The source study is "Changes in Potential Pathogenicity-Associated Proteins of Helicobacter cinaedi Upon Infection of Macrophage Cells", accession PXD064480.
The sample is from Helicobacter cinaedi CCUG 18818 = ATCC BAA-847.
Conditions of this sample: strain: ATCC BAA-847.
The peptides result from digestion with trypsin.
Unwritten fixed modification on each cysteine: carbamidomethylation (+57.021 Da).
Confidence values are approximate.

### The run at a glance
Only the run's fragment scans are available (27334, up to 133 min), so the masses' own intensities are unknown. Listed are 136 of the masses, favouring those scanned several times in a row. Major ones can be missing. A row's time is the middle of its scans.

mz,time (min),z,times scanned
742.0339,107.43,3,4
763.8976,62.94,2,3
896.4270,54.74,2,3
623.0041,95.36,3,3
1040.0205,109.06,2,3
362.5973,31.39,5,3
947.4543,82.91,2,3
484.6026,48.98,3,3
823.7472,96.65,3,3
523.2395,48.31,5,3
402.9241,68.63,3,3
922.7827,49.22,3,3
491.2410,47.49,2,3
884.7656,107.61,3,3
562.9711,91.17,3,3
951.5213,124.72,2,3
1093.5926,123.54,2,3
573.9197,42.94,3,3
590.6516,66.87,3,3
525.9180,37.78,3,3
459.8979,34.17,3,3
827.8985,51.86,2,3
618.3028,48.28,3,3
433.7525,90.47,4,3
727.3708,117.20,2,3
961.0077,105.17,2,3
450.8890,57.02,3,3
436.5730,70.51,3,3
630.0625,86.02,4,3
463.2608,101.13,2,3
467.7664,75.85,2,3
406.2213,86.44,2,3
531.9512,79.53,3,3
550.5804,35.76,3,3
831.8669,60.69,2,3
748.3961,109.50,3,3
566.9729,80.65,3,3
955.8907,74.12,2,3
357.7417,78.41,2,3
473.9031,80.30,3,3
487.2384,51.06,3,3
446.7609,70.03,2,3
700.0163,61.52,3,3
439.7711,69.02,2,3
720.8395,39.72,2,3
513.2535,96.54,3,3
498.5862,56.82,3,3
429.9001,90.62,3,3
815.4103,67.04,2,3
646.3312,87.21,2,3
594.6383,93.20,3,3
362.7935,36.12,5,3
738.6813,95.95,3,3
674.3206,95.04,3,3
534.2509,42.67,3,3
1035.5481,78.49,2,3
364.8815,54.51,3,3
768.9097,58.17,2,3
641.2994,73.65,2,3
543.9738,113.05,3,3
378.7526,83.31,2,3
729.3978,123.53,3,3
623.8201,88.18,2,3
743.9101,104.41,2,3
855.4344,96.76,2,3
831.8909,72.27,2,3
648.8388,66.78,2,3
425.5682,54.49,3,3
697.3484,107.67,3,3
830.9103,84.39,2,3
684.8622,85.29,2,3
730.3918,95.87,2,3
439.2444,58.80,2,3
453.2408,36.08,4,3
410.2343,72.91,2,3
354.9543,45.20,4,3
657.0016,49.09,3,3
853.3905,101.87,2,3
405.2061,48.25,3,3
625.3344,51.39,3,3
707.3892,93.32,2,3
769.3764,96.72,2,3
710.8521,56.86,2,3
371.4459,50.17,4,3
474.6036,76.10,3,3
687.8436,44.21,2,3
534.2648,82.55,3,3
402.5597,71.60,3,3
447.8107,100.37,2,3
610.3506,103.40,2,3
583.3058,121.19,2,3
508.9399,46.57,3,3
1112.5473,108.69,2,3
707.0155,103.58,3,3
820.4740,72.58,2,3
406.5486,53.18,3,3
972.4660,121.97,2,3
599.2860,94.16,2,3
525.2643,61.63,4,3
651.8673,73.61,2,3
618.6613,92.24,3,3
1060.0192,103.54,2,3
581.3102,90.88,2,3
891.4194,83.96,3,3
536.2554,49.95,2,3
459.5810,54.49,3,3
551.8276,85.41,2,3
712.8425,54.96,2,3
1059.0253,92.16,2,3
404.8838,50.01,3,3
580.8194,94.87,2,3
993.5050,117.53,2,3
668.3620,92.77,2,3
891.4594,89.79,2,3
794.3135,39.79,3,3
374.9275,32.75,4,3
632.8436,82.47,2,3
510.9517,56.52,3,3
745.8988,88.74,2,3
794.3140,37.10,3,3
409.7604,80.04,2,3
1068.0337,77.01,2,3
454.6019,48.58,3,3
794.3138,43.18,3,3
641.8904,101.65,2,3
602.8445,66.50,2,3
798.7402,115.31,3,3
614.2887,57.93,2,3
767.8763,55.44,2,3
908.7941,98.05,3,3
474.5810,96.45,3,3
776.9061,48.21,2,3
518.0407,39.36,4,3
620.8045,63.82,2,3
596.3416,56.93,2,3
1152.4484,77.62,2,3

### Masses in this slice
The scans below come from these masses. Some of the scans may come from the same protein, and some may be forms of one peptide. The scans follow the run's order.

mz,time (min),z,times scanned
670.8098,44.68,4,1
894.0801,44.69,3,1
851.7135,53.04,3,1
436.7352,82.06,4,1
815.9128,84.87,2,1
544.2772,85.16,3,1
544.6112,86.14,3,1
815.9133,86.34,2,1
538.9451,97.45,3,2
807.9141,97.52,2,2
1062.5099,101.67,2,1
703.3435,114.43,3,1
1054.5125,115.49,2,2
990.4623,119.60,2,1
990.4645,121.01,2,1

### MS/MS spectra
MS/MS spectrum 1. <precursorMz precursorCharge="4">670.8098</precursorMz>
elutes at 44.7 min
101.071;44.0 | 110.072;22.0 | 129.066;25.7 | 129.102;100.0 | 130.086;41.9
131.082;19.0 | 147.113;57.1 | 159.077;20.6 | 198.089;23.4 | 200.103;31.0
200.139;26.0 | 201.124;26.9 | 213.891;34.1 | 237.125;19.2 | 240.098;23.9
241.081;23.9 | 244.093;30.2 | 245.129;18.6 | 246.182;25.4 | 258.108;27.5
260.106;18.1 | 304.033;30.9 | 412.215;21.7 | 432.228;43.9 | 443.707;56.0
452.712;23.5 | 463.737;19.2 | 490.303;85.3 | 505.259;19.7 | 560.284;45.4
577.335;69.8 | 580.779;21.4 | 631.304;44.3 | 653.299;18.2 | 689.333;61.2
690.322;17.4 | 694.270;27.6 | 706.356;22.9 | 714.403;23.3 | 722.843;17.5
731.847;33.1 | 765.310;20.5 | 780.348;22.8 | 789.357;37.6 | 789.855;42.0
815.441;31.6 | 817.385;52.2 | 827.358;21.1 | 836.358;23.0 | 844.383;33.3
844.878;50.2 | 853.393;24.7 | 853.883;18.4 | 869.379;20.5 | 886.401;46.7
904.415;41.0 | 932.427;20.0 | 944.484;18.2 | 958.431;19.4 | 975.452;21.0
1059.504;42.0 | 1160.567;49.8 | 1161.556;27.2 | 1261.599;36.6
Top hit: KATMQEQSAQDSNTTDETHSPFVK (almost certain, 99%)
From: RDD family protein (HCBAA847_0941, A0AAI8MMT8)
Peak annotations: y(1)+ at 147.113 | y(2)+ at 246.182 | y(4)+ at 490.303 | y(5)+ at 577.335 | y(6)+ at 714.403 | y(7)+ at 815.441 | y(8)+ at 944.484 | y(9)+ at 1059.504 | y(10)+ at 1160.567 | y(10)++ at 580.779 | y(11)+ at 1261.599 | y(11)++ at 631.304 | y(13)++ at 731.847 | y(14)++ at 789.357 | y(15)++ at 853.393 | y(17)++ at 932.427 | b(2)+ at 200.139 | b(4)+ at 432.228 | b(5)+ at 560.284 | b(6)+ at 689.333 | b(7)+ at 817.385 | b(8)+ at 904.415 | b(8)++ at 452.712 | b(9)+ at 975.452 | b(12)++ at 653.299 | y(1)-H2O+ at 129.102 | y(1)-NH3+ at 130.086 | y(8)-H2O++ at 463.737 | y(13)-H2O++ at 722.843 | y(14)-H2O++ at 780.348 | y(15)-H2O++ at 844.383 | y(15)-NH3++ at 844.878 | b(8)-H2O+ at 886.401 | b(8)-H2O++ at 443.707 | b(9)-NH3+ at 958.431 | internal SA-CO at 131.082 | internal SA at 159.077 | internal AQ at 200.103 | internal QE-H2O at 240.098 | internal QD at 244.093 | internal PF at 245.129 | internal QE at 258.108 | internal MQ at 260.106 | Q immonium at 101.071 | H immonium at 110.072 | y(14)++ isotope at 789.855

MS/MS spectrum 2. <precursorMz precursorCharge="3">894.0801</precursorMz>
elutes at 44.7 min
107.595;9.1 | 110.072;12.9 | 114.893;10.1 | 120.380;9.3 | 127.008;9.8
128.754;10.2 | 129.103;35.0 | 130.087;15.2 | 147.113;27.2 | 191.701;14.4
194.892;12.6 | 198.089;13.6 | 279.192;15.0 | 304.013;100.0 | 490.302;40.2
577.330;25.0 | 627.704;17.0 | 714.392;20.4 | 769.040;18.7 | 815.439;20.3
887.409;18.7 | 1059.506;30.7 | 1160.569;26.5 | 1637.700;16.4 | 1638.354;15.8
The same neutral mass as scan 1, at another charge and at about the same time. Shared peaks include that scan's y(1)+, y(4)+, y(5)+, y(6)+, y(7)+, y(9)+ and y(10)+.
Top hit: KATMQEQSAQDSNTTDETHSPFVK (highly likely, 90%)
From: RDD family protein (HCBAA847_0941, A0AAI8MMT8)
Peak annotations: y(1)+ at 147.113 | y(4)+ at 490.302 | y(5)+ at 577.330 | y(6)+ at 714.392 | y(7)+ at 815.439 | y(9)+ at 1059.506 | y(10)+ at 1160.569 | y(1)-H2O+ at 129.103 | y(1)-NH3+ at 130.087 | H immonium at 110.072

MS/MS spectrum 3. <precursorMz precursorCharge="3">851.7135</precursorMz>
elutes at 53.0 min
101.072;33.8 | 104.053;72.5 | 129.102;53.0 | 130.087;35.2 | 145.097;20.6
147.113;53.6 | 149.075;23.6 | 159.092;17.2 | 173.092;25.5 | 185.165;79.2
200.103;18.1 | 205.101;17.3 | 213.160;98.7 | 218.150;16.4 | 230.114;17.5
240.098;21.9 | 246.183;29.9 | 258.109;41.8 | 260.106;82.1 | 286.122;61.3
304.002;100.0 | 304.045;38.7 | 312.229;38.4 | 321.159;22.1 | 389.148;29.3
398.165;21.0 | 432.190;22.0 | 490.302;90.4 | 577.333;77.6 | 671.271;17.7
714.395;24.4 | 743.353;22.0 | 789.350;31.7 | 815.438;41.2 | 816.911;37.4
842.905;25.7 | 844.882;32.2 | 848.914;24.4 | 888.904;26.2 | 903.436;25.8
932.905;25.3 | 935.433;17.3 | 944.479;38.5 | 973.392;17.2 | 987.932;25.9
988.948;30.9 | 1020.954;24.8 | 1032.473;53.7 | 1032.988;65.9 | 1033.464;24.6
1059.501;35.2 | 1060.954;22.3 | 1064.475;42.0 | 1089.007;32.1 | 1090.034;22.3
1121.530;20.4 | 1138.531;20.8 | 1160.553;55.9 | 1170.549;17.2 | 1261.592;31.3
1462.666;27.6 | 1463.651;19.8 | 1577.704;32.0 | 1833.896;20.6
Top hit: ATMQEQSAQDSNTTDETHSPFVK at M+1 (almost certain, 99%)
From: RDD family protein (HCBAA847_0941, A0AAI8MMT8)
Peak annotations: y(1)+ at 147.113 | y(2)+ at 246.183 | y(4)+ at 490.302 | y(5)+ at 577.333 | y(6)+ at 714.395 | y(7)+ at 815.438 | y(8)+ at 944.479 | y(9)+ at 1059.501 | y(10)+ at 1160.553 | y(11)+ at 1261.592 | y(13)+ at 1462.666 | y(14)+ at 1577.704 | y(14)++ at 789.350 | y(16)++ at 888.904 | y(19)++ at 1060.954 | b(2)+ at 173.092 | b(4)+ at 432.190 | y(1)-H2O+ at 129.102 | y(1)-NH3+ at 130.087 | y(15)-NH3++ at 844.882 | y(18)-NH3++ at 987.932 | b(3)-H2O+ at 286.122 | b(6)-H2O+ at 671.271 | a(2)+ at 145.097 | internal AQ at 200.103 | internal QE-CO at 230.114 | internal QE-H2O at 240.098 | internal QE at 258.109 | internal MQ at 260.106 | internal MQE at 389.148 | Q immonium at 101.072 | M immonium at 104.053

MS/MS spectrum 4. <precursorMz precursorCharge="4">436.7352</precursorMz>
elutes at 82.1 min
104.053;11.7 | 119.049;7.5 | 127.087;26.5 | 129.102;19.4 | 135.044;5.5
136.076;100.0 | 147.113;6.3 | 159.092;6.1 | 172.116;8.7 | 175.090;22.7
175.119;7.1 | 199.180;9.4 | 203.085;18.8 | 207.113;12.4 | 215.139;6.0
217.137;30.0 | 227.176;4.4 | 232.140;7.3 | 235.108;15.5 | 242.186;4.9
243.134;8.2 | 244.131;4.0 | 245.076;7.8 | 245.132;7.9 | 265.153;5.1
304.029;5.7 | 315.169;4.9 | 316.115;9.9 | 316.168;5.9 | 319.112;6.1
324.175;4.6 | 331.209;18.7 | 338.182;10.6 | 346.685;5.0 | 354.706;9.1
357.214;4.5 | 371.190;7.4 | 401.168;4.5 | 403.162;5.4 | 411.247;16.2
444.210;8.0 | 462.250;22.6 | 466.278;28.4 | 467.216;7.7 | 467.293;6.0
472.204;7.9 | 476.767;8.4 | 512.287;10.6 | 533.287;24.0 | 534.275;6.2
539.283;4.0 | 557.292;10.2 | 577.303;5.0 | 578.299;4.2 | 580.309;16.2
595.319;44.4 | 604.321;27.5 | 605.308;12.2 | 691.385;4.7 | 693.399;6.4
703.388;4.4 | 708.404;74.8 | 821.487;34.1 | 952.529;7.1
Top hit: LKDEAYAMILEYRK at M+1 (almost certain, 99%)
From: DUF465 domain-containing protein (HCBAA847_2110, A0AAI8QHS5)
Peak annotations: y(1)+ at 147.113 | y(3)+ at 466.278 | y(4)+ at 595.319 | y(5)+ at 708.404 | y(5)++ at 354.706 | y(6)+ at 821.487 | y(6)++ at 411.247 | y(7)+ at 952.529 | y(7)++ at 476.767 | y(8)++ at 512.287 | b(2)+ at 242.186 | b(3)+ at 357.214 | b(5)+ at 557.292 | y(1)-H2O+ at 129.102 | y(4)-H2O+ at 577.303 | y(4)-NH3+ at 578.299 | b(5)-H2O+ at 539.283 | internal AM-CO at 175.090 | internal IL-CO at 199.180 | internal AM at 203.085 | internal AY-CO at 207.113 | internal LE-CO at 215.139 | internal MI-CO at 217.137 | internal IL at 227.176 | internal AY at 235.108 | internal LE at 243.134 | internal KD at 244.131 | internal DE at 245.076 | internal MI at 245.132 | internal DEA at 316.115 | internal AMI at 316.168 | internal KDEA at 444.210 | M immonium at 104.053 | Y immonium at 136.076

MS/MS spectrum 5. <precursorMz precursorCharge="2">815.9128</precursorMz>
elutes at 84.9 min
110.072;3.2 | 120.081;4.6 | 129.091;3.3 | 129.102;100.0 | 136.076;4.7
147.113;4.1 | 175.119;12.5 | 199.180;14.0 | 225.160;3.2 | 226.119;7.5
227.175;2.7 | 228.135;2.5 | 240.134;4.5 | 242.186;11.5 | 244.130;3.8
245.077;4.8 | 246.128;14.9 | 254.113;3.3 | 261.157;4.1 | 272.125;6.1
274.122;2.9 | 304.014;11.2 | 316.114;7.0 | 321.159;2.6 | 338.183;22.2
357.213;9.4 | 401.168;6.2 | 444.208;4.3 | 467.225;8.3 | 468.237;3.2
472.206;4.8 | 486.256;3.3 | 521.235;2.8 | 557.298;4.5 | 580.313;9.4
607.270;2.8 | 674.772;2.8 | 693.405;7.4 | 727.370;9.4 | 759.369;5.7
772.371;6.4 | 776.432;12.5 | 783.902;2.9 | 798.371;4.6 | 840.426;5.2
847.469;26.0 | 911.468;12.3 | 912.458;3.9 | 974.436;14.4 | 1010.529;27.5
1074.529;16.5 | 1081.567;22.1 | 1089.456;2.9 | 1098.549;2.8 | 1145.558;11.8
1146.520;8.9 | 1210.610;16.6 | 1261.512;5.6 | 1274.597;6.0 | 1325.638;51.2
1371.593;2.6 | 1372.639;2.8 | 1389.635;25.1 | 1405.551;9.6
Top hit: LKDEAYAM[Oxidation]ILEYR (almost certain, 99%)
From: DUF465 domain-containing protein (HCBAA847_2110, A0AAI8QHS5)
Peak annotations: y(1)+ at 175.119 | y(2)+ at 338.183 | y(3)+ at 467.225 | y(4)+ at 580.313 | y(6)+ at 840.426 | y(7)+ at 911.468 | y(8)+ at 1074.529 | y(9)+ at 1145.558 | y(10)+ at 1274.597 | y(11)+ at 1389.635 | y(12)++ at 759.369 | b(2)+ at 242.186 | b(3)+ at 357.213 | b(4)+ at 486.256 | b(5)+ at 557.298 | y(2)-NH3+ at 321.159 | y(6)-CH4SO+ at 776.432 | y(7)-CH4SO+ at 847.469 | y(8)-CH4SO+ at 1010.529 | y(9)-CH4SO+ at 1081.567 | y(10)-CH4SO+ at 1210.610 | y(11)-CH4SO+ at 1325.638 | y(12)-CH4SO++ at 727.370 | b(2)-NH3+ at 225.160 | internal DEA at 316.114 | internal KDEA at 444.208 | Y immonium at 136.076

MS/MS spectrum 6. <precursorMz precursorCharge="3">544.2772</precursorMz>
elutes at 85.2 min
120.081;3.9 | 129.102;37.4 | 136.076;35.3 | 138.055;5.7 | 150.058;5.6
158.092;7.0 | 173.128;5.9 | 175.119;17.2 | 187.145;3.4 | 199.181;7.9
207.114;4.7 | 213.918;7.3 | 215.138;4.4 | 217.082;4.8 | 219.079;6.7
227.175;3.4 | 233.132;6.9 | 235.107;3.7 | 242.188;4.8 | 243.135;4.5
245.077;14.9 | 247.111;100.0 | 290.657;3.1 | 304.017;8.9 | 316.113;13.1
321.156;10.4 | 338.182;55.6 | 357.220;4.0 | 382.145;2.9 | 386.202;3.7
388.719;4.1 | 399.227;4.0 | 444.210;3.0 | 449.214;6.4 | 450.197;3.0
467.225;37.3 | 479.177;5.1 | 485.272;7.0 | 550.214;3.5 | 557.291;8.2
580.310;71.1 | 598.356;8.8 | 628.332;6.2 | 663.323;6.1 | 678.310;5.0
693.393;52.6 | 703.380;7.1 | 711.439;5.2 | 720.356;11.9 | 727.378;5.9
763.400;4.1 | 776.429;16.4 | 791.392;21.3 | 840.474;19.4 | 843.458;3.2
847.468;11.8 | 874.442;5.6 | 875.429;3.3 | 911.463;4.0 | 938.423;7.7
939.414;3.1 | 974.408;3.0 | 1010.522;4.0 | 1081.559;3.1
The same neutral mass as scan 5, in a different charge state and at about the same time. Shared peaks include that scan's b(2)+, b(5)+, y(1)+, y(2)+, y(3)+, y(4)+ and y(7)+.
Top hit: LKDEAYAM[Oxidation]ILEYR (almost certain, 98%)
From: DUF465 domain-containing protein (HCBAA847_2110, A0AAI8QHS5)
Peak annotations: y(1)+ at 175.119 | y(2)+ at 338.182 | y(3)+ at 467.225 | y(4)+ at 580.310 | y(4)++ at 290.657 | y(5)+ at 693.393 | y(7)+ at 911.463 | b(2)+ at 242.188 | b(5)+ at 557.291 | b(6)+ at 720.356 | b(7)+ at 791.392 | b(8)+ at 938.423 | y(1)-NH3+ at 158.092 | y(2)-NH3+ at 321.156 | y(3)-H2O+ at 449.214 | y(3)-NH3+ at 450.197 | y(6)-CH4SO+ at 776.429 | y(7)-CH4SO+ at 847.468 | a(7)+ at 763.400 | internal IL-CO at 199.181 | internal AY-CO at 207.114 | internal LE-CO at 215.138 | internal DE-CO at 217.082 | internal AM[Oxidation] at 219.079 | internal IL at 227.175 | internal AY at 235.107 | internal LE at 243.135 | internal DE at 245.077 | internal DEA at 316.113 | internal YAM[Oxidation] at 382.145 | internal KDEA at 444.210 | internal DEAY at 479.177 | Y immonium at 136.076

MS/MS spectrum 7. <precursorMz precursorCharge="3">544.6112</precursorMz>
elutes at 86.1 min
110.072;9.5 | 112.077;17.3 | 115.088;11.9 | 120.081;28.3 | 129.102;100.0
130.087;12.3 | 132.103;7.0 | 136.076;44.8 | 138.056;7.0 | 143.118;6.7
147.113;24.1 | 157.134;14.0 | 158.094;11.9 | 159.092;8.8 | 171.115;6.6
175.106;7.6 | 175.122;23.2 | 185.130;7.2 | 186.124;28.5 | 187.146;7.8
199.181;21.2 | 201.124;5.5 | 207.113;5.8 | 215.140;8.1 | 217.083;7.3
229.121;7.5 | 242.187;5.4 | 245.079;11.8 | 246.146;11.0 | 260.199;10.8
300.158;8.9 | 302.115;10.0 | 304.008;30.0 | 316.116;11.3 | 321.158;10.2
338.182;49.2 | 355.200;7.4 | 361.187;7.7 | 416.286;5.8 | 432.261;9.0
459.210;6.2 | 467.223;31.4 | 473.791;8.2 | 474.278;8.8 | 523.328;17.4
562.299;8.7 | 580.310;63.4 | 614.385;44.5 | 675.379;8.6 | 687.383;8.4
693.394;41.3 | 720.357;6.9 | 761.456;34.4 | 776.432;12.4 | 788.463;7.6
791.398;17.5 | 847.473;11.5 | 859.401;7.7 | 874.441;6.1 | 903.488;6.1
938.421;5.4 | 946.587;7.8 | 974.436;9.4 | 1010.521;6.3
Top hit: LKDEAYAM[Oxidation]ILEYR at M+1 (almost certain, 98%)
From: DUF465 domain-containing protein (HCBAA847_2110, A0AAI8QHS5)
Peak annotations: y(1)+ at 175.122 | y(2)+ at 338.182 | y(3)+ at 467.223 | y(4)+ at 580.310 | y(5)+ at 693.394 | b(2)+ at 242.187 | b(6)+ at 720.357 | b(7)+ at 791.398 | y(1)-NH3+ at 158.094 | y(2)-NH3+ at 321.158 | y(4)-H2O+ at 562.299 | y(5)-H2O+ at 675.379 | y(6)-CH4SO+ at 776.432 | y(7)-CH4SO+ at 847.473 | internal DEA at 316.116 | Y immonium at 136.076

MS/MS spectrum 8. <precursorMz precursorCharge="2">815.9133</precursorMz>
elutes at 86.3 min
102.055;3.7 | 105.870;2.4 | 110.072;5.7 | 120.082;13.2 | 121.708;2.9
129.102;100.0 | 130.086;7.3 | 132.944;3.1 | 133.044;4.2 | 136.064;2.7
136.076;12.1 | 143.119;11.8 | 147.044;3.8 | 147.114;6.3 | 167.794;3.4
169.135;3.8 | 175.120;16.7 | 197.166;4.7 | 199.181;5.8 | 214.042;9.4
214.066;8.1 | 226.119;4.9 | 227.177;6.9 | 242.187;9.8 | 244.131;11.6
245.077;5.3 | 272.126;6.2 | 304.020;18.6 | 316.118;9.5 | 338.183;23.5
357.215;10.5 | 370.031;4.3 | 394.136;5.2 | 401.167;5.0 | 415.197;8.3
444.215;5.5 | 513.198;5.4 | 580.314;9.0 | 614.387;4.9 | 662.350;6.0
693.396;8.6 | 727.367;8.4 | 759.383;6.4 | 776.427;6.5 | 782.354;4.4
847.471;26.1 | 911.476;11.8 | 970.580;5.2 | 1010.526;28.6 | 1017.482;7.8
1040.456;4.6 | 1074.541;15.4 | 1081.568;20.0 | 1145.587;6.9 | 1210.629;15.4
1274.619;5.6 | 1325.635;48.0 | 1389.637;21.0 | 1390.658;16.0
Same precursor as scan 5. Shared peaks include that scan's y(1)+, y(2)+, y(4)+, y(7)+, y(8)+, y(10)+, y(11)+ and y(12)++.
Top hit: LKDEAYAM[Oxidation]ILEYR (almost certain, 99%)
From: DUF465 domain-containing protein (HCBAA847_2110, A0AAI8QHS5)
Peak annotations: y(1)+ at 175.120 | y(2)+ at 338.183 | y(4)+ at 580.314 | y(5)+ at 693.396 | y(7)+ at 911.476 | y(8)+ at 1074.541 | y(9)+ at 1145.587 | y(10)+ at 1274.619 | y(11)+ at 1389.637 | y(12)++ at 759.383 | b(2)+ at 242.187 | b(3)+ at 357.215 | y(7)-CH4SO+ at 847.471 | internal DEA at 316.118 | internal KDEA at 444.215 | E immonium at 102.055 | Y immonium at 136.076

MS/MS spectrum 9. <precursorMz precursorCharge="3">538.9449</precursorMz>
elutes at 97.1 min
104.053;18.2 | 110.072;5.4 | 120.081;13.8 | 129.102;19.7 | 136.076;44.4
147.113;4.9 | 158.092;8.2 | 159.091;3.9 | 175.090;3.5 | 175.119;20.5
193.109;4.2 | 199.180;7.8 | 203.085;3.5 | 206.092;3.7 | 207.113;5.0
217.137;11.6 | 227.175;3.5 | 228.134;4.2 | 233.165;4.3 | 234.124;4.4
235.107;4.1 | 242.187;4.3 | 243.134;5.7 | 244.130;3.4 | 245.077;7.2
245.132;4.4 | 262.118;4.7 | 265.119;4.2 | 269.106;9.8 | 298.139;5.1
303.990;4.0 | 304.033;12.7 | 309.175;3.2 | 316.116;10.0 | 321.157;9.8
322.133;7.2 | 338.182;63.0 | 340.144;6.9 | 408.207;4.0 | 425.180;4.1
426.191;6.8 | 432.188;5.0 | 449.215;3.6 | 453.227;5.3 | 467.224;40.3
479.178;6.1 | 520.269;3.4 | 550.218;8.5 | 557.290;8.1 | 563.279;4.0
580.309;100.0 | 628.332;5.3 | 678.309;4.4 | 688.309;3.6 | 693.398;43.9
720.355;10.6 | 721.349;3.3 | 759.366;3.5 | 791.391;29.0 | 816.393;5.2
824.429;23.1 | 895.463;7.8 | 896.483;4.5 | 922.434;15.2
Compared with scan 6, this peptide measures about 16.00 Da lighter. Recurring here: scan 6's b(5)+, b(6)+, b(7)+, y(1)+, y(2)+, y(3)+, y(4)+ and y(5)+. Moved by the same mass: scan 6's b(8)+ to 922.434, y(7)+ to 895.463.
Top hit: LKDEAYAMILEYR (almost certain, 98%)
From: DUF465 domain-containing protein (HCBAA847_2110, A0AAI8QHS5)
Peak annotations: y(1)+ at 175.119 | y(2)+ at 338.182 | y(3)+ at 467.224 | y(4)+ at 580.309 | y(5)+ at 693.398 | y(6)+ at 824.429 | y(7)+ at 895.463 | b(2)+ at 242.187 | b(5)+ at 557.290 | b(6)+ at 720.355 | b(7)+ at 791.391 | b(8)+ at 922.434 | y(1)-NH3+ at 158.092 | y(2)-NH3+ at 321.157 | y(3)-H2O+ at 449.215 | y(4)-NH3+ at 563.279 | internal AM-CO at 175.090 | internal IL-CO at 199.180 | internal AM at 203.085 | internal AY-CO at 207.113 | internal MI-CO at 217.137 | internal IL at 227.175 | internal AY at 235.107 | internal LE at 243.134 | internal KD at 244.130 | internal DE at 245.077 | internal MI at 245.132 | internal DEA at 316.116 | internal DEAY at 479.178 | M immonium at 104.053 | Y immonium at 136.076

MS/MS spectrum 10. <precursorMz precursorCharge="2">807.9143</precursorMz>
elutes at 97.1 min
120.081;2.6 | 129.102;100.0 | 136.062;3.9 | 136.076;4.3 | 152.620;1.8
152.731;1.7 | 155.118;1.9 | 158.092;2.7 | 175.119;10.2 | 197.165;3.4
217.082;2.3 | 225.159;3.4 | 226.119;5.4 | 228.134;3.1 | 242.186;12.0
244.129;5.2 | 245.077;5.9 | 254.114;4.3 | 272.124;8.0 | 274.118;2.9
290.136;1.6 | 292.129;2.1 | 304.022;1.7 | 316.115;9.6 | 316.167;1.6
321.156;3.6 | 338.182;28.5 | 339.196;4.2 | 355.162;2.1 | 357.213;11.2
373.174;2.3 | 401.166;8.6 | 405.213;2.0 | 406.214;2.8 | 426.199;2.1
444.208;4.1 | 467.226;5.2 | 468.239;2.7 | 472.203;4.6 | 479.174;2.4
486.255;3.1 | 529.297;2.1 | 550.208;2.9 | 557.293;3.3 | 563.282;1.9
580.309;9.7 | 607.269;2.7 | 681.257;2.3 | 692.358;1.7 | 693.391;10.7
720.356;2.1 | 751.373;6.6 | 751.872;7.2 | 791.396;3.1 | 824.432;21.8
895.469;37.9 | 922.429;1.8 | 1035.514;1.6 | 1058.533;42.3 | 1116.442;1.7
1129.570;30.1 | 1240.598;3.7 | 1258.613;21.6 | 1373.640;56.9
The same neutral mass as scan 9, in a different charge state and at about the same time. The peaks in common include that scan's b(8)+, y(1)+, y(2)+, y(3)+, y(4)+, y(5)+, y(6)+ and y(7)+.
Top hit: LKDEAYAMILEYR (almost certain, 99%)
From: DUF465 domain-containing protein (HCBAA847_2110, A0AAI8QHS5)
Peak annotations: y(1)+ at 175.119 | y(2)+ at 338.182 | y(3)+ at 467.226 | y(4)+ at 580.309 | y(5)+ at 693.391 | y(6)+ at 824.432 | y(7)+ at 895.469 | y(8)+ at 1058.533 | y(9)+ at 1129.570 | y(10)+ at 1258.613 | y(11)+ at 1373.640 | y(12)++ at 751.373 | b(2)+ at 242.186 | b(3)+ at 357.213 | b(4)+ at 486.255 | b(5)+ at 557.293 | b(6)+ at 720.356 | b(7)+ at 791.396 | b(8)+ at 922.429 | b(9)+ at 1035.514 | y(1)-NH3+ at 158.092 | y(2)-NH3+ at 321.156 | y(4)-NH3+ at 563.282 | y(10)-H2O+ at 1240.598 | b(2)-NH3+ at 225.159 | a(5)+ at 529.297 | a(6)+ at 692.358 | internal DE-CO at 217.082 | internal KD at 244.129 | internal DE at 245.077 | internal DEA at 316.115 | internal AMI at 316.167 | internal KDE-H2O at 355.162 | internal KDE at 373.174 | internal KDEA at 444.208 | internal DEAY at 479.174 | Y immonium at 136.076 | y(12)++ isotope at 751.872

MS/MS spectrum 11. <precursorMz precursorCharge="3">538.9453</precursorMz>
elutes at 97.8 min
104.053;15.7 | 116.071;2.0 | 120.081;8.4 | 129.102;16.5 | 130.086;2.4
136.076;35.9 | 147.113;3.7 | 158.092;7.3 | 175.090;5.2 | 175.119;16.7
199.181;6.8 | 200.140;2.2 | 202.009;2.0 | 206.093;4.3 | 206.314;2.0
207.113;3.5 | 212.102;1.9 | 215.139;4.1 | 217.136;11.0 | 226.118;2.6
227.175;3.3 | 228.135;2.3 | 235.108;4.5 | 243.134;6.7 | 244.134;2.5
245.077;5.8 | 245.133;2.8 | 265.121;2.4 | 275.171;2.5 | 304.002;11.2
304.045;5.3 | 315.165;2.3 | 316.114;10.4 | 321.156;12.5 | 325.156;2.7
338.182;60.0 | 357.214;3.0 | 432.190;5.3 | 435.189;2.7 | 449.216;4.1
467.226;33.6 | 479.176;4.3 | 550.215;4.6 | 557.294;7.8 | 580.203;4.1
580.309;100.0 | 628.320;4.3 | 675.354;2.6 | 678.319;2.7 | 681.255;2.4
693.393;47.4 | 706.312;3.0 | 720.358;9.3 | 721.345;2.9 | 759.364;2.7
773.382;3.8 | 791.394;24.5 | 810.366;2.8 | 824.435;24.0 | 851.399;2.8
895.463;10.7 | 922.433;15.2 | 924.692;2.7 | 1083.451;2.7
Same neutral mass as scan 10, at another charge. Shared peaks include scan 10's b(8)+, y(1)+, y(2)+, y(3)+, y(4)+, y(5)+, y(6)+ and y(7)+.
Top hit: LKDEAYAMILEYR (almost certain, 98%)
From: DUF465 domain-containing protein (HCBAA847_2110, A0AAI8QHS5)
Peak annotations: y(1)+ at 175.119 | y(2)+ at 338.182 | y(3)+ at 467.226 | y(4)+ at 580.309 | y(5)+ at 693.393 | y(6)+ at 824.435 | y(7)+ at 895.463 | b(3)+ at 357.214 | b(5)+ at 557.294 | b(6)+ at 720.358 | b(7)+ at 791.394 | b(8)+ at 922.433 | y(1)-NH3+ at 158.092 | y(2)-NH3+ at 321.156 | y(3)-H2O+ at 449.216 | y(11)-H2O++ at 678.319 | b(7)-H2O+ at 773.382 | internal IL-CO at 199.181 | internal AY-CO at 207.113 | internal LE-CO at 215.139 | internal MI-CO at 217.136 | internal IL at 227.175 | internal AY at 235.108 | internal LE at 243.134 | internal DE at 245.077 | internal MI at 245.133 | internal DEA at 316.114 | internal EAYA at 435.189 | internal DEAY at 479.176 | M immonium at 104.053 | Y immonium at 136.076

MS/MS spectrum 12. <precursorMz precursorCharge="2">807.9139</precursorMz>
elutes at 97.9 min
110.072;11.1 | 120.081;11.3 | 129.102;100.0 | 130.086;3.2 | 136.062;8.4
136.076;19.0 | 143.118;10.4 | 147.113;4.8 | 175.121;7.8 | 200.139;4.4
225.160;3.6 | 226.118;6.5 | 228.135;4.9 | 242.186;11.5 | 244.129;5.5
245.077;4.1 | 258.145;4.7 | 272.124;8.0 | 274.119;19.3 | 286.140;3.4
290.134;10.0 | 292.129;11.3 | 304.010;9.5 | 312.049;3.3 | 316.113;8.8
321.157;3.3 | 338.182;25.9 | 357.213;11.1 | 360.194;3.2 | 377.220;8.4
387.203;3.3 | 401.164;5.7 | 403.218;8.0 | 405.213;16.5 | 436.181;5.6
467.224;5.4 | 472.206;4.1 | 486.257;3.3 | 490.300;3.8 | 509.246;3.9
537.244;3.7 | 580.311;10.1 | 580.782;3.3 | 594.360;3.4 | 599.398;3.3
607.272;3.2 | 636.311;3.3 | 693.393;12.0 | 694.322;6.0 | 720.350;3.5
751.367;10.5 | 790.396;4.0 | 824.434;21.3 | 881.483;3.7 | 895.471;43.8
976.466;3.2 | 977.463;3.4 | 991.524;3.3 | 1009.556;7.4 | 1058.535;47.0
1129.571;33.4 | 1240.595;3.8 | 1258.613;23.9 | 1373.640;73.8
The same neutral mass as scan 9, at another charge. The peaks in common include that scan's b(6)+, y(1)+, y(2)+, y(3)+, y(4)+, y(5)+, y(6)+ and y(7)+.
Top hit: LKDEAYAMILEYR (almost certain, 99%)
From: DUF465 domain-containing protein (HCBAA847_2110, A0AAI8QHS5)
Peak annotations: y(1)+ at 175.121 | y(2)+ at 338.182 | y(3)+ at 467.224 | y(4)+ at 580.311 | y(5)+ at 693.393 | y(6)+ at 824.434 | y(7)+ at 895.471 | y(8)+ at 1058.535 | y(9)+ at 1129.571 | y(10)+ at 1258.613 | y(11)+ at 1373.640 | y(12)++ at 751.367 | b(2)+ at 242.186 | b(3)+ at 357.213 | b(4)+ at 486.257 | b(6)+ at 720.350 | y(2)-NH3+ at 321.157 | y(10)-H2O+ at 1240.595 | b(2)-NH3+ at 225.160 | internal KD at 244.129 | internal DE at 245.077 | internal DEA at 316.113 | Y immonium at 136.076

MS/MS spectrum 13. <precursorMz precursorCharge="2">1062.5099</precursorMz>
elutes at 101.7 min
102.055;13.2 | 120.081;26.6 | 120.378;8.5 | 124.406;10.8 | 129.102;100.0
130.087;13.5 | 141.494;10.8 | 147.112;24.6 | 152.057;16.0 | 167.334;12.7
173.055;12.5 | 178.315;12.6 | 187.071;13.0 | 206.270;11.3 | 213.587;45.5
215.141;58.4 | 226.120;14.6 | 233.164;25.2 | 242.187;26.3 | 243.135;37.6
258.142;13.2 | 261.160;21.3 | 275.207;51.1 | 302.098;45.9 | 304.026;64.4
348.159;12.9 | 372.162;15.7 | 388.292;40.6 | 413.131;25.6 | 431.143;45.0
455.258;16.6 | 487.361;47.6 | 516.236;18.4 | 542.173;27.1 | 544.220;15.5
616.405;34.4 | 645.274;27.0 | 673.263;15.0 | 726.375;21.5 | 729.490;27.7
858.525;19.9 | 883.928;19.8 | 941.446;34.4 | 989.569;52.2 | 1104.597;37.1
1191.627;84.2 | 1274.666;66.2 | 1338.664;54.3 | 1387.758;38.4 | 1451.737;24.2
Top hit: IEN[Deamidated]GEELM[Oxidation]SDMELEVLKK (almost certain, 99%)
From: DUF465 domain-containing protein (HCBAA847_2110, A0AAI8QHS5)
Peak annotations: y(1)+ at 147.112 | y(2)+ at 275.207 | y(3)+ at 388.292 | y(4)+ at 487.361 | y(5)+ at 616.405 | y(6)+ at 729.490 | y(7)+ at 858.525 | y(8)+ at 989.569 | y(9)+ at 1104.597 | y(10)+ at 1191.627 | y(11)+ at 1338.664 | y(12)+ at 1451.737 | y(12)++ at 726.375 | y(15)++ at 883.928 | y(16)++ at 941.446 | b(2)+ at 243.135 | b(5)+ at 544.220 | b(6)+ at 673.263 | y(1)-H2O+ at 129.102 | y(1)-NH3+ at 130.087 | y(11)-CH4SO+ at 1274.666 | a(2)+ at 215.141 | a(6)+ at 645.274 | internal N[Deamidated]G at 173.055 | internal GE at 187.071 | internal LK at 242.187 | internal EN[Deamidated]G at 302.098 | internal LM[Oxidation]S at 348.159 | internal EN[Deamidated]GE at 431.143 | E immonium at 102.055

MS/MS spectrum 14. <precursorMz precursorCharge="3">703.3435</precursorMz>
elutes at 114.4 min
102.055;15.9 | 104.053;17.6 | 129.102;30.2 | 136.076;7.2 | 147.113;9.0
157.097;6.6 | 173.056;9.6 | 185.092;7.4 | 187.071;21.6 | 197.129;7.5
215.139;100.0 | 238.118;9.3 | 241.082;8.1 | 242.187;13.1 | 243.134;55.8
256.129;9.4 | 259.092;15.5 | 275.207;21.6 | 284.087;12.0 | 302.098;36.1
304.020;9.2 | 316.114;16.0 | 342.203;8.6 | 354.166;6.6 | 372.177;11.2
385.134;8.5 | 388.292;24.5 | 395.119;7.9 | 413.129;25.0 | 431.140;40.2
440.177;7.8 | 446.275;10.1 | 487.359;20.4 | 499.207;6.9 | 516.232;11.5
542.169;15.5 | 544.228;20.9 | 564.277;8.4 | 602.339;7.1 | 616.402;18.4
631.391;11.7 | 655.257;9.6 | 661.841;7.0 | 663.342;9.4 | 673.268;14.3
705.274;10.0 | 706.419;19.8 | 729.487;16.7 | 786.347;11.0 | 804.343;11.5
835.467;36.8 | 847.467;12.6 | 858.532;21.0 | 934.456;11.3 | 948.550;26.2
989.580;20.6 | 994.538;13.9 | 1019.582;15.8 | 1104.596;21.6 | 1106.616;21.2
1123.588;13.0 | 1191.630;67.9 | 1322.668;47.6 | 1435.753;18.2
Against scan 13, this peptide measures about 16.00 Da lighter. The peaks in common include that scan's y(2)+, y(3)+, y(4)+, y(5)+, y(6)+, y(7)+, y(9)+ and y(10)+. Shifted by that mass: scan 13's y(11)+ to 1322.668, y(12)+ to 1435.753.
Top hit: IEN[Deamidated]GEELMSDMELEVLKK (highly likely, 95%)
From: DUF465 domain-containing protein (HCBAA847_2110, A0AAI8QHS5)
Peak annotations: y(1)+ at 147.113 | y(2)+ at 275.207 | y(3)+ at 388.292 | y(4)+ at 487.359 | y(5)+ at 616.402 | y(6)+ at 729.487 | y(7)+ at 858.532 | y(9)+ at 1104.596 | y(10)+ at 1191.630 | y(11)+ at 1322.668 | y(11)++ at 661.841 | y(12)+ at 1435.753 | b(2)+ at 243.134 | b(5)+ at 544.228 | b(6)+ at 673.268 | b(7)+ at 786.347 | y(1)-H2O+ at 129.102 | b(6)-H2O+ at 655.257 | a(2)+ at 215.139 | a(5)+ at 516.232 | internal N[Deamidated]G at 173.056 | internal GE at 187.071 | internal EE-H2O at 241.082 | internal LK at 242.187 | internal EE at 259.092 | internal EN[Deamidated]G-H2O at 284.087 | internal EN[Deamidated]G at 302.098 | internal GEE at 316.114 | internal LEV at 342.203 | internal EEL-H2O at 354.166 | internal EEL at 372.177 | internal EN[Deamidated]GE at 431.140 | E immonium at 102.055 | M immonium at 104.053

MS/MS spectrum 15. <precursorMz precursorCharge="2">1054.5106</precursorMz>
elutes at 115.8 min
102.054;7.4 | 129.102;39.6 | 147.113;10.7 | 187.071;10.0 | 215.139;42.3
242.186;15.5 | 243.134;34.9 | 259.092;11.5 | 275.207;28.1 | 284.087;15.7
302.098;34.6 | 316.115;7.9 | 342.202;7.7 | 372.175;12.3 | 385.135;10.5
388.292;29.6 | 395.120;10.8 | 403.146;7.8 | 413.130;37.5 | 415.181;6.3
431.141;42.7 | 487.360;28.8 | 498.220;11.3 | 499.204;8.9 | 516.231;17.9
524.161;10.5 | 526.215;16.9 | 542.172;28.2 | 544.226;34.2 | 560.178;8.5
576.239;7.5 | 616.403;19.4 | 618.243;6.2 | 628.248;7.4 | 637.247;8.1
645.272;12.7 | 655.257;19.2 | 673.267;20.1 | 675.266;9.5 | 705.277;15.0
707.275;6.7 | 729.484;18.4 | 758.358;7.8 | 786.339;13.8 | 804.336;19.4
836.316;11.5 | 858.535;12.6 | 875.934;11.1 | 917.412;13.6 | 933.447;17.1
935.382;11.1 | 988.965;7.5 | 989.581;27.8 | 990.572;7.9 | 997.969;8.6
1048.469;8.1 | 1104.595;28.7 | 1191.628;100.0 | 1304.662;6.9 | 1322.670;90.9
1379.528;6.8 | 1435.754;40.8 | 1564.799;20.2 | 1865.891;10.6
Same neutral mass as scan 14, in a different charge state. Recurring here: scan 14's y(4)+, y(5)+, y(6)+, y(7)+, y(9)+, y(10)+, y(11)+ and y(12)+.
Top hit: IEN[Deamidated]GEELMSDMELEVLKK (almost certain, 99%)
From: DUF465 domain-containing protein (HCBAA847_2110, A0AAI8QHS5)
Peak annotations: y(1)+ at 147.113 | y(2)+ at 275.207 | y(3)+ at 388.292 | y(4)+ at 487.360 | y(5)+ at 616.403 | y(6)+ at 729.484 | y(7)+ at 858.535 | y(9)+ at 1104.595 | y(10)+ at 1191.628 | y(11)+ at 1322.670 | y(12)+ at 1435.754 | y(13)+ at 1564.799 | y(15)++ at 875.934 | y(16)+ at 1865.891 | y(16)++ at 933.447 | y(17)++ at 997.969 | b(2)+ at 243.134 | b(4)+ at 415.181 | b(5)+ at 544.226 | b(6)+ at 673.267 | b(12)+ at 1379.528 | y(1)-H2O+ at 129.102 | y(11)-H2O+ at 1304.662 | y(17)-H2O++ at 988.965 | b(5)-H2O+ at 526.215 | b(6)-H2O+ at 655.257 | a(2)+ at 215.139 | a(5)+ at 516.231 | a(6)+ at 645.272 | internal GE at 187.071 | internal LK at 242.186 | internal EE at 259.092 | internal EN[Deamidated]G-H2O at 284.087 | internal EN[Deamidated]G at 302.098 | internal GEE at 316.115 | internal LEV at 342.202 | internal EEL at 372.175 | internal EN[Deamidated]GE at 431.141 | E immonium at 102.054

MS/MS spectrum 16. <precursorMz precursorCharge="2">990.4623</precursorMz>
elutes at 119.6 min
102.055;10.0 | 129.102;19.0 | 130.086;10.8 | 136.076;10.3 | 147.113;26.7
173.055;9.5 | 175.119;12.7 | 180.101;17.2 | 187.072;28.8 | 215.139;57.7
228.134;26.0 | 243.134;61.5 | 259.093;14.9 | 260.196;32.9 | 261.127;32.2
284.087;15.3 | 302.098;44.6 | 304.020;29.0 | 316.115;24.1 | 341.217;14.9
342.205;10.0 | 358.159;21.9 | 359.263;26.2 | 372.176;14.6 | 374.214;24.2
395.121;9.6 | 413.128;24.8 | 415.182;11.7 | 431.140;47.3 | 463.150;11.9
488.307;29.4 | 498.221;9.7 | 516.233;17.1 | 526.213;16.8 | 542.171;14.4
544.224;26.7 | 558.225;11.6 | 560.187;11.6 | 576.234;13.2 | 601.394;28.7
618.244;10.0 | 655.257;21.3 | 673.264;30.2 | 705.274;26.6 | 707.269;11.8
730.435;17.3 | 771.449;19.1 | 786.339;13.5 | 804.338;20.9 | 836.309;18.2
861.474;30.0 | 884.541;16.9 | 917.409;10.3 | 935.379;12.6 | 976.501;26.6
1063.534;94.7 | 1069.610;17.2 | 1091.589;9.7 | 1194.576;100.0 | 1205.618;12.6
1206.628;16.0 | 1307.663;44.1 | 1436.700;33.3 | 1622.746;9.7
Relative to scan 15, this peptide measures about 128.10 Da lighter. The peaks in common include that scan's b(2)+, b(4)+, b(5)+, b(6)+ and y(1)+. Shifted by that mass: scan 15's y(3)+ to 260.196 (y(2)+ here), y(4)+ to 359.263 (y(3)+ here), y(5)+ to 488.307 (y(4)+ here), y(6)+ to 601.394 (y(5)+ here), y(7)+ to 730.435 (y(6)+ here).
Top hit: IEN[Deamidated]GEELMSDMELEVLK (almost certain, 99%)
From: DUF465 domain-containing protein (HCBAA847_2110, A0AAI8QHS5)
Peak annotations: y(1)+ at 147.113 | y(2)+ at 260.196 | y(3)+ at 359.263 | y(4)+ at 488.307 | y(5)+ at 601.394 | y(6)+ at 730.435 | y(7)+ at 861.474 | y(8)+ at 976.501 | y(9)+ at 1063.534 | y(10)+ at 1194.576 | y(11)+ at 1307.663 | y(12)+ at 1436.700 | y(14)+ at 1622.746 | b(2)+ at 243.134 | b(3)+ at 358.159 | b(4)+ at 415.182 | b(5)+ at 544.224 | b(6)+ at 673.264 | y(1)-H2O+ at 129.102 | y(1)-NH3+ at 130.086 | b(5)-H2O+ at 526.213 | b(6)-H2O+ at 655.257 | a(2)+ at 215.139 | a(5)+ at 516.233 | internal N[Deamidated]G at 173.055 | internal GE at 187.072 | internal EE at 259.093 | internal EN[Deamidated]G-H2O at 284.087 | internal EN[Deamidated]G at 302.098 | internal GEE at 316.115 | internal LEV at 342.205 | internal EEL at 372.176 | internal EN[Deamidated]GE at 431.140 | internal SDME at 463.150 | E immonium at 102.055

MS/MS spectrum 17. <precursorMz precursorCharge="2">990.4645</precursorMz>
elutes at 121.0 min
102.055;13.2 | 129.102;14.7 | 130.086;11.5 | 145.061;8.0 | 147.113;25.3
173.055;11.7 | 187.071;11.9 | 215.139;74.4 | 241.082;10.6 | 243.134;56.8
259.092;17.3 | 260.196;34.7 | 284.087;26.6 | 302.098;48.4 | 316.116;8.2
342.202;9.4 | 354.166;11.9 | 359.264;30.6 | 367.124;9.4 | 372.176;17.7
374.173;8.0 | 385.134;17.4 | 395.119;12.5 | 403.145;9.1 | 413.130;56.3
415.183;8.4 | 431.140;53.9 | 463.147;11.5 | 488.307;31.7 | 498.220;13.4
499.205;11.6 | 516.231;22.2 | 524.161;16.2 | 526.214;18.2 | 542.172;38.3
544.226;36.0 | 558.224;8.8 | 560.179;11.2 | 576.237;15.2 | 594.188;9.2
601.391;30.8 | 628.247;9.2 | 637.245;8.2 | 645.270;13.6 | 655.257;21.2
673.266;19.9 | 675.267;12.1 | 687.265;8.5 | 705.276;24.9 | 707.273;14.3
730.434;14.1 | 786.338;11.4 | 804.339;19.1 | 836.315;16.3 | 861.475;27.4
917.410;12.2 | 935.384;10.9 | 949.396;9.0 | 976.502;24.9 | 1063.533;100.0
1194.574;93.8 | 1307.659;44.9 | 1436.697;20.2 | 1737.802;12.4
Same precursor as scan 16. The peaks in common include scan 16's y(5)+, y(6)+, y(7)+, y(8)+, y(9)+, y(10)+, y(11)+ and y(12)+.
Top hit: IEN[Deamidated]GEELMSDMELEVLK (almost certain, 98%)
From: DUF465 domain-containing protein (HCBAA847_2110, A0AAI8QHS5)
Peak annotations: y(1)+ at 147.113 | y(2)+ at 260.196 | y(3)+ at 359.264 | y(4)+ at 488.307 | y(5)+ at 601.391 | y(6)+ at 730.434 | y(7)+ at 861.475 | y(8)+ at 976.502 | y(9)+ at 1063.533 | y(10)+ at 1194.574 | y(11)+ at 1307.659 | y(12)+ at 1436.697 | y(15)+ at 1737.802 | b(2)+ at 243.134 | b(4)+ at 415.183 | b(5)+ at 544.226 | b(6)+ at 673.266 | y(1)-H2O+ at 129.102 | y(1)-NH3+ at 130.086 | b(5)-H2O+ at 526.214 | b(6)-H2O+ at 655.257 | a(2)+ at 215.139 | a(5)+ at 516.231 | a(6)+ at 645.270 | internal N[Deamidated]G-CO at 145.061 | internal N[Deamidated]G at 173.055 | internal GE at 187.071 | internal EE-H2O at 241.082 | internal EE at 259.092 | internal EN[Deamidated]G-H2O at 284.087 | internal EN[Deamidated]G at 302.098 | internal GEE at 316.116 | internal LEV at 342.202 | internal EEL-H2O at 354.166 | internal EEL at 372.176 | internal ELM at 374.173 | internal EN[Deamidated]GE at 431.140 | internal SDME at 463.147 | E immonium at 102.055

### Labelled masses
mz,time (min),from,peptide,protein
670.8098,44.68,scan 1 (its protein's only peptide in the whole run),KATMQEQSAQDSNTTDETHSPFVK,RDD family protein (A0AAI8MMT8) (rests on one peptide)
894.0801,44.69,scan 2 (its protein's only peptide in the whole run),KATMQEQSAQDSNTTDETHSPFVK,RDD family protein (A0AAI8MMT8) (rests on one peptide)
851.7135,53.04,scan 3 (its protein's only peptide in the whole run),ATMQEQSAQDSNTTDETHSPFVK at M+1,RDD family protein (A0AAI8MMT8) (rests on one peptide)
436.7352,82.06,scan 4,LKDEAYAMILEYRK at M+1,DUF465 domain-containing protein (A0AAI8QHS5)
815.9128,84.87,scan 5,LKDEAYAM[Oxidation]ILEYR,DUF465 domain-containing protein (A0AAI8QHS5)
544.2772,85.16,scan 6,LKDEAYAM[Oxidation]ILEYR,DUF465 domain-containing protein (A0AAI8QHS5)
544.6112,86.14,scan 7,LKDEAYAM[Oxidation]ILEYR at M+1,DUF465 domain-containing protein (A0AAI8QHS5)
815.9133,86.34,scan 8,LKDEAYAM[Oxidation]ILEYR,DUF465 domain-containing protein (A0AAI8QHS5)
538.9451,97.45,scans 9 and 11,LKDEAYAMILEYR,DUF465 domain-containing protein (A0AAI8QHS5)
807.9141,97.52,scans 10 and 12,LKDEAYAMILEYR,DUF465 domain-containing protein (A0AAI8QHS5)
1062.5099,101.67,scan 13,IEN[Deamidated]GEELM[Oxidation]SDMELEVLKK,DUF465 domain-containing protein (A0AAI8QHS5)
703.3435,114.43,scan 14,IEN[Deamidated]GEELMSDMELEVLKK,DUF465 domain-containing protein (A0AAI8QHS5)
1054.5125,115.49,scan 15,IEN[Deamidated]GEELMSDMELEVLKK,DUF465 domain-containing protein (A0AAI8QHS5)
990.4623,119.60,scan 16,IEN[Deamidated]GEELMSDMELEVLK,DUF465 domain-containing protein (A0AAI8QHS5)
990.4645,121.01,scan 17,IEN[Deamidated]GEELMSDMELEVLK,DUF465 domain-containing protein (A0AAI8QHS5)

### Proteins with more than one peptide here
- Scans 1, 2 and 3: 2 peptides of RDD family protein (HCBAA847_0941, A0AAI8MMT8). These scans cover residues 123-146 of its 193 residues.
- Scans 4, 5, 6, 7, 8, 9, 10, 11, 12, 13, 14, 15, 16 and 17: 4 peptides of DUF465 domain-containing protein (HCBAA847_2110, A0AAI8QHS5). These scans cover residues 36-53 and 58-71 of its 73 residues.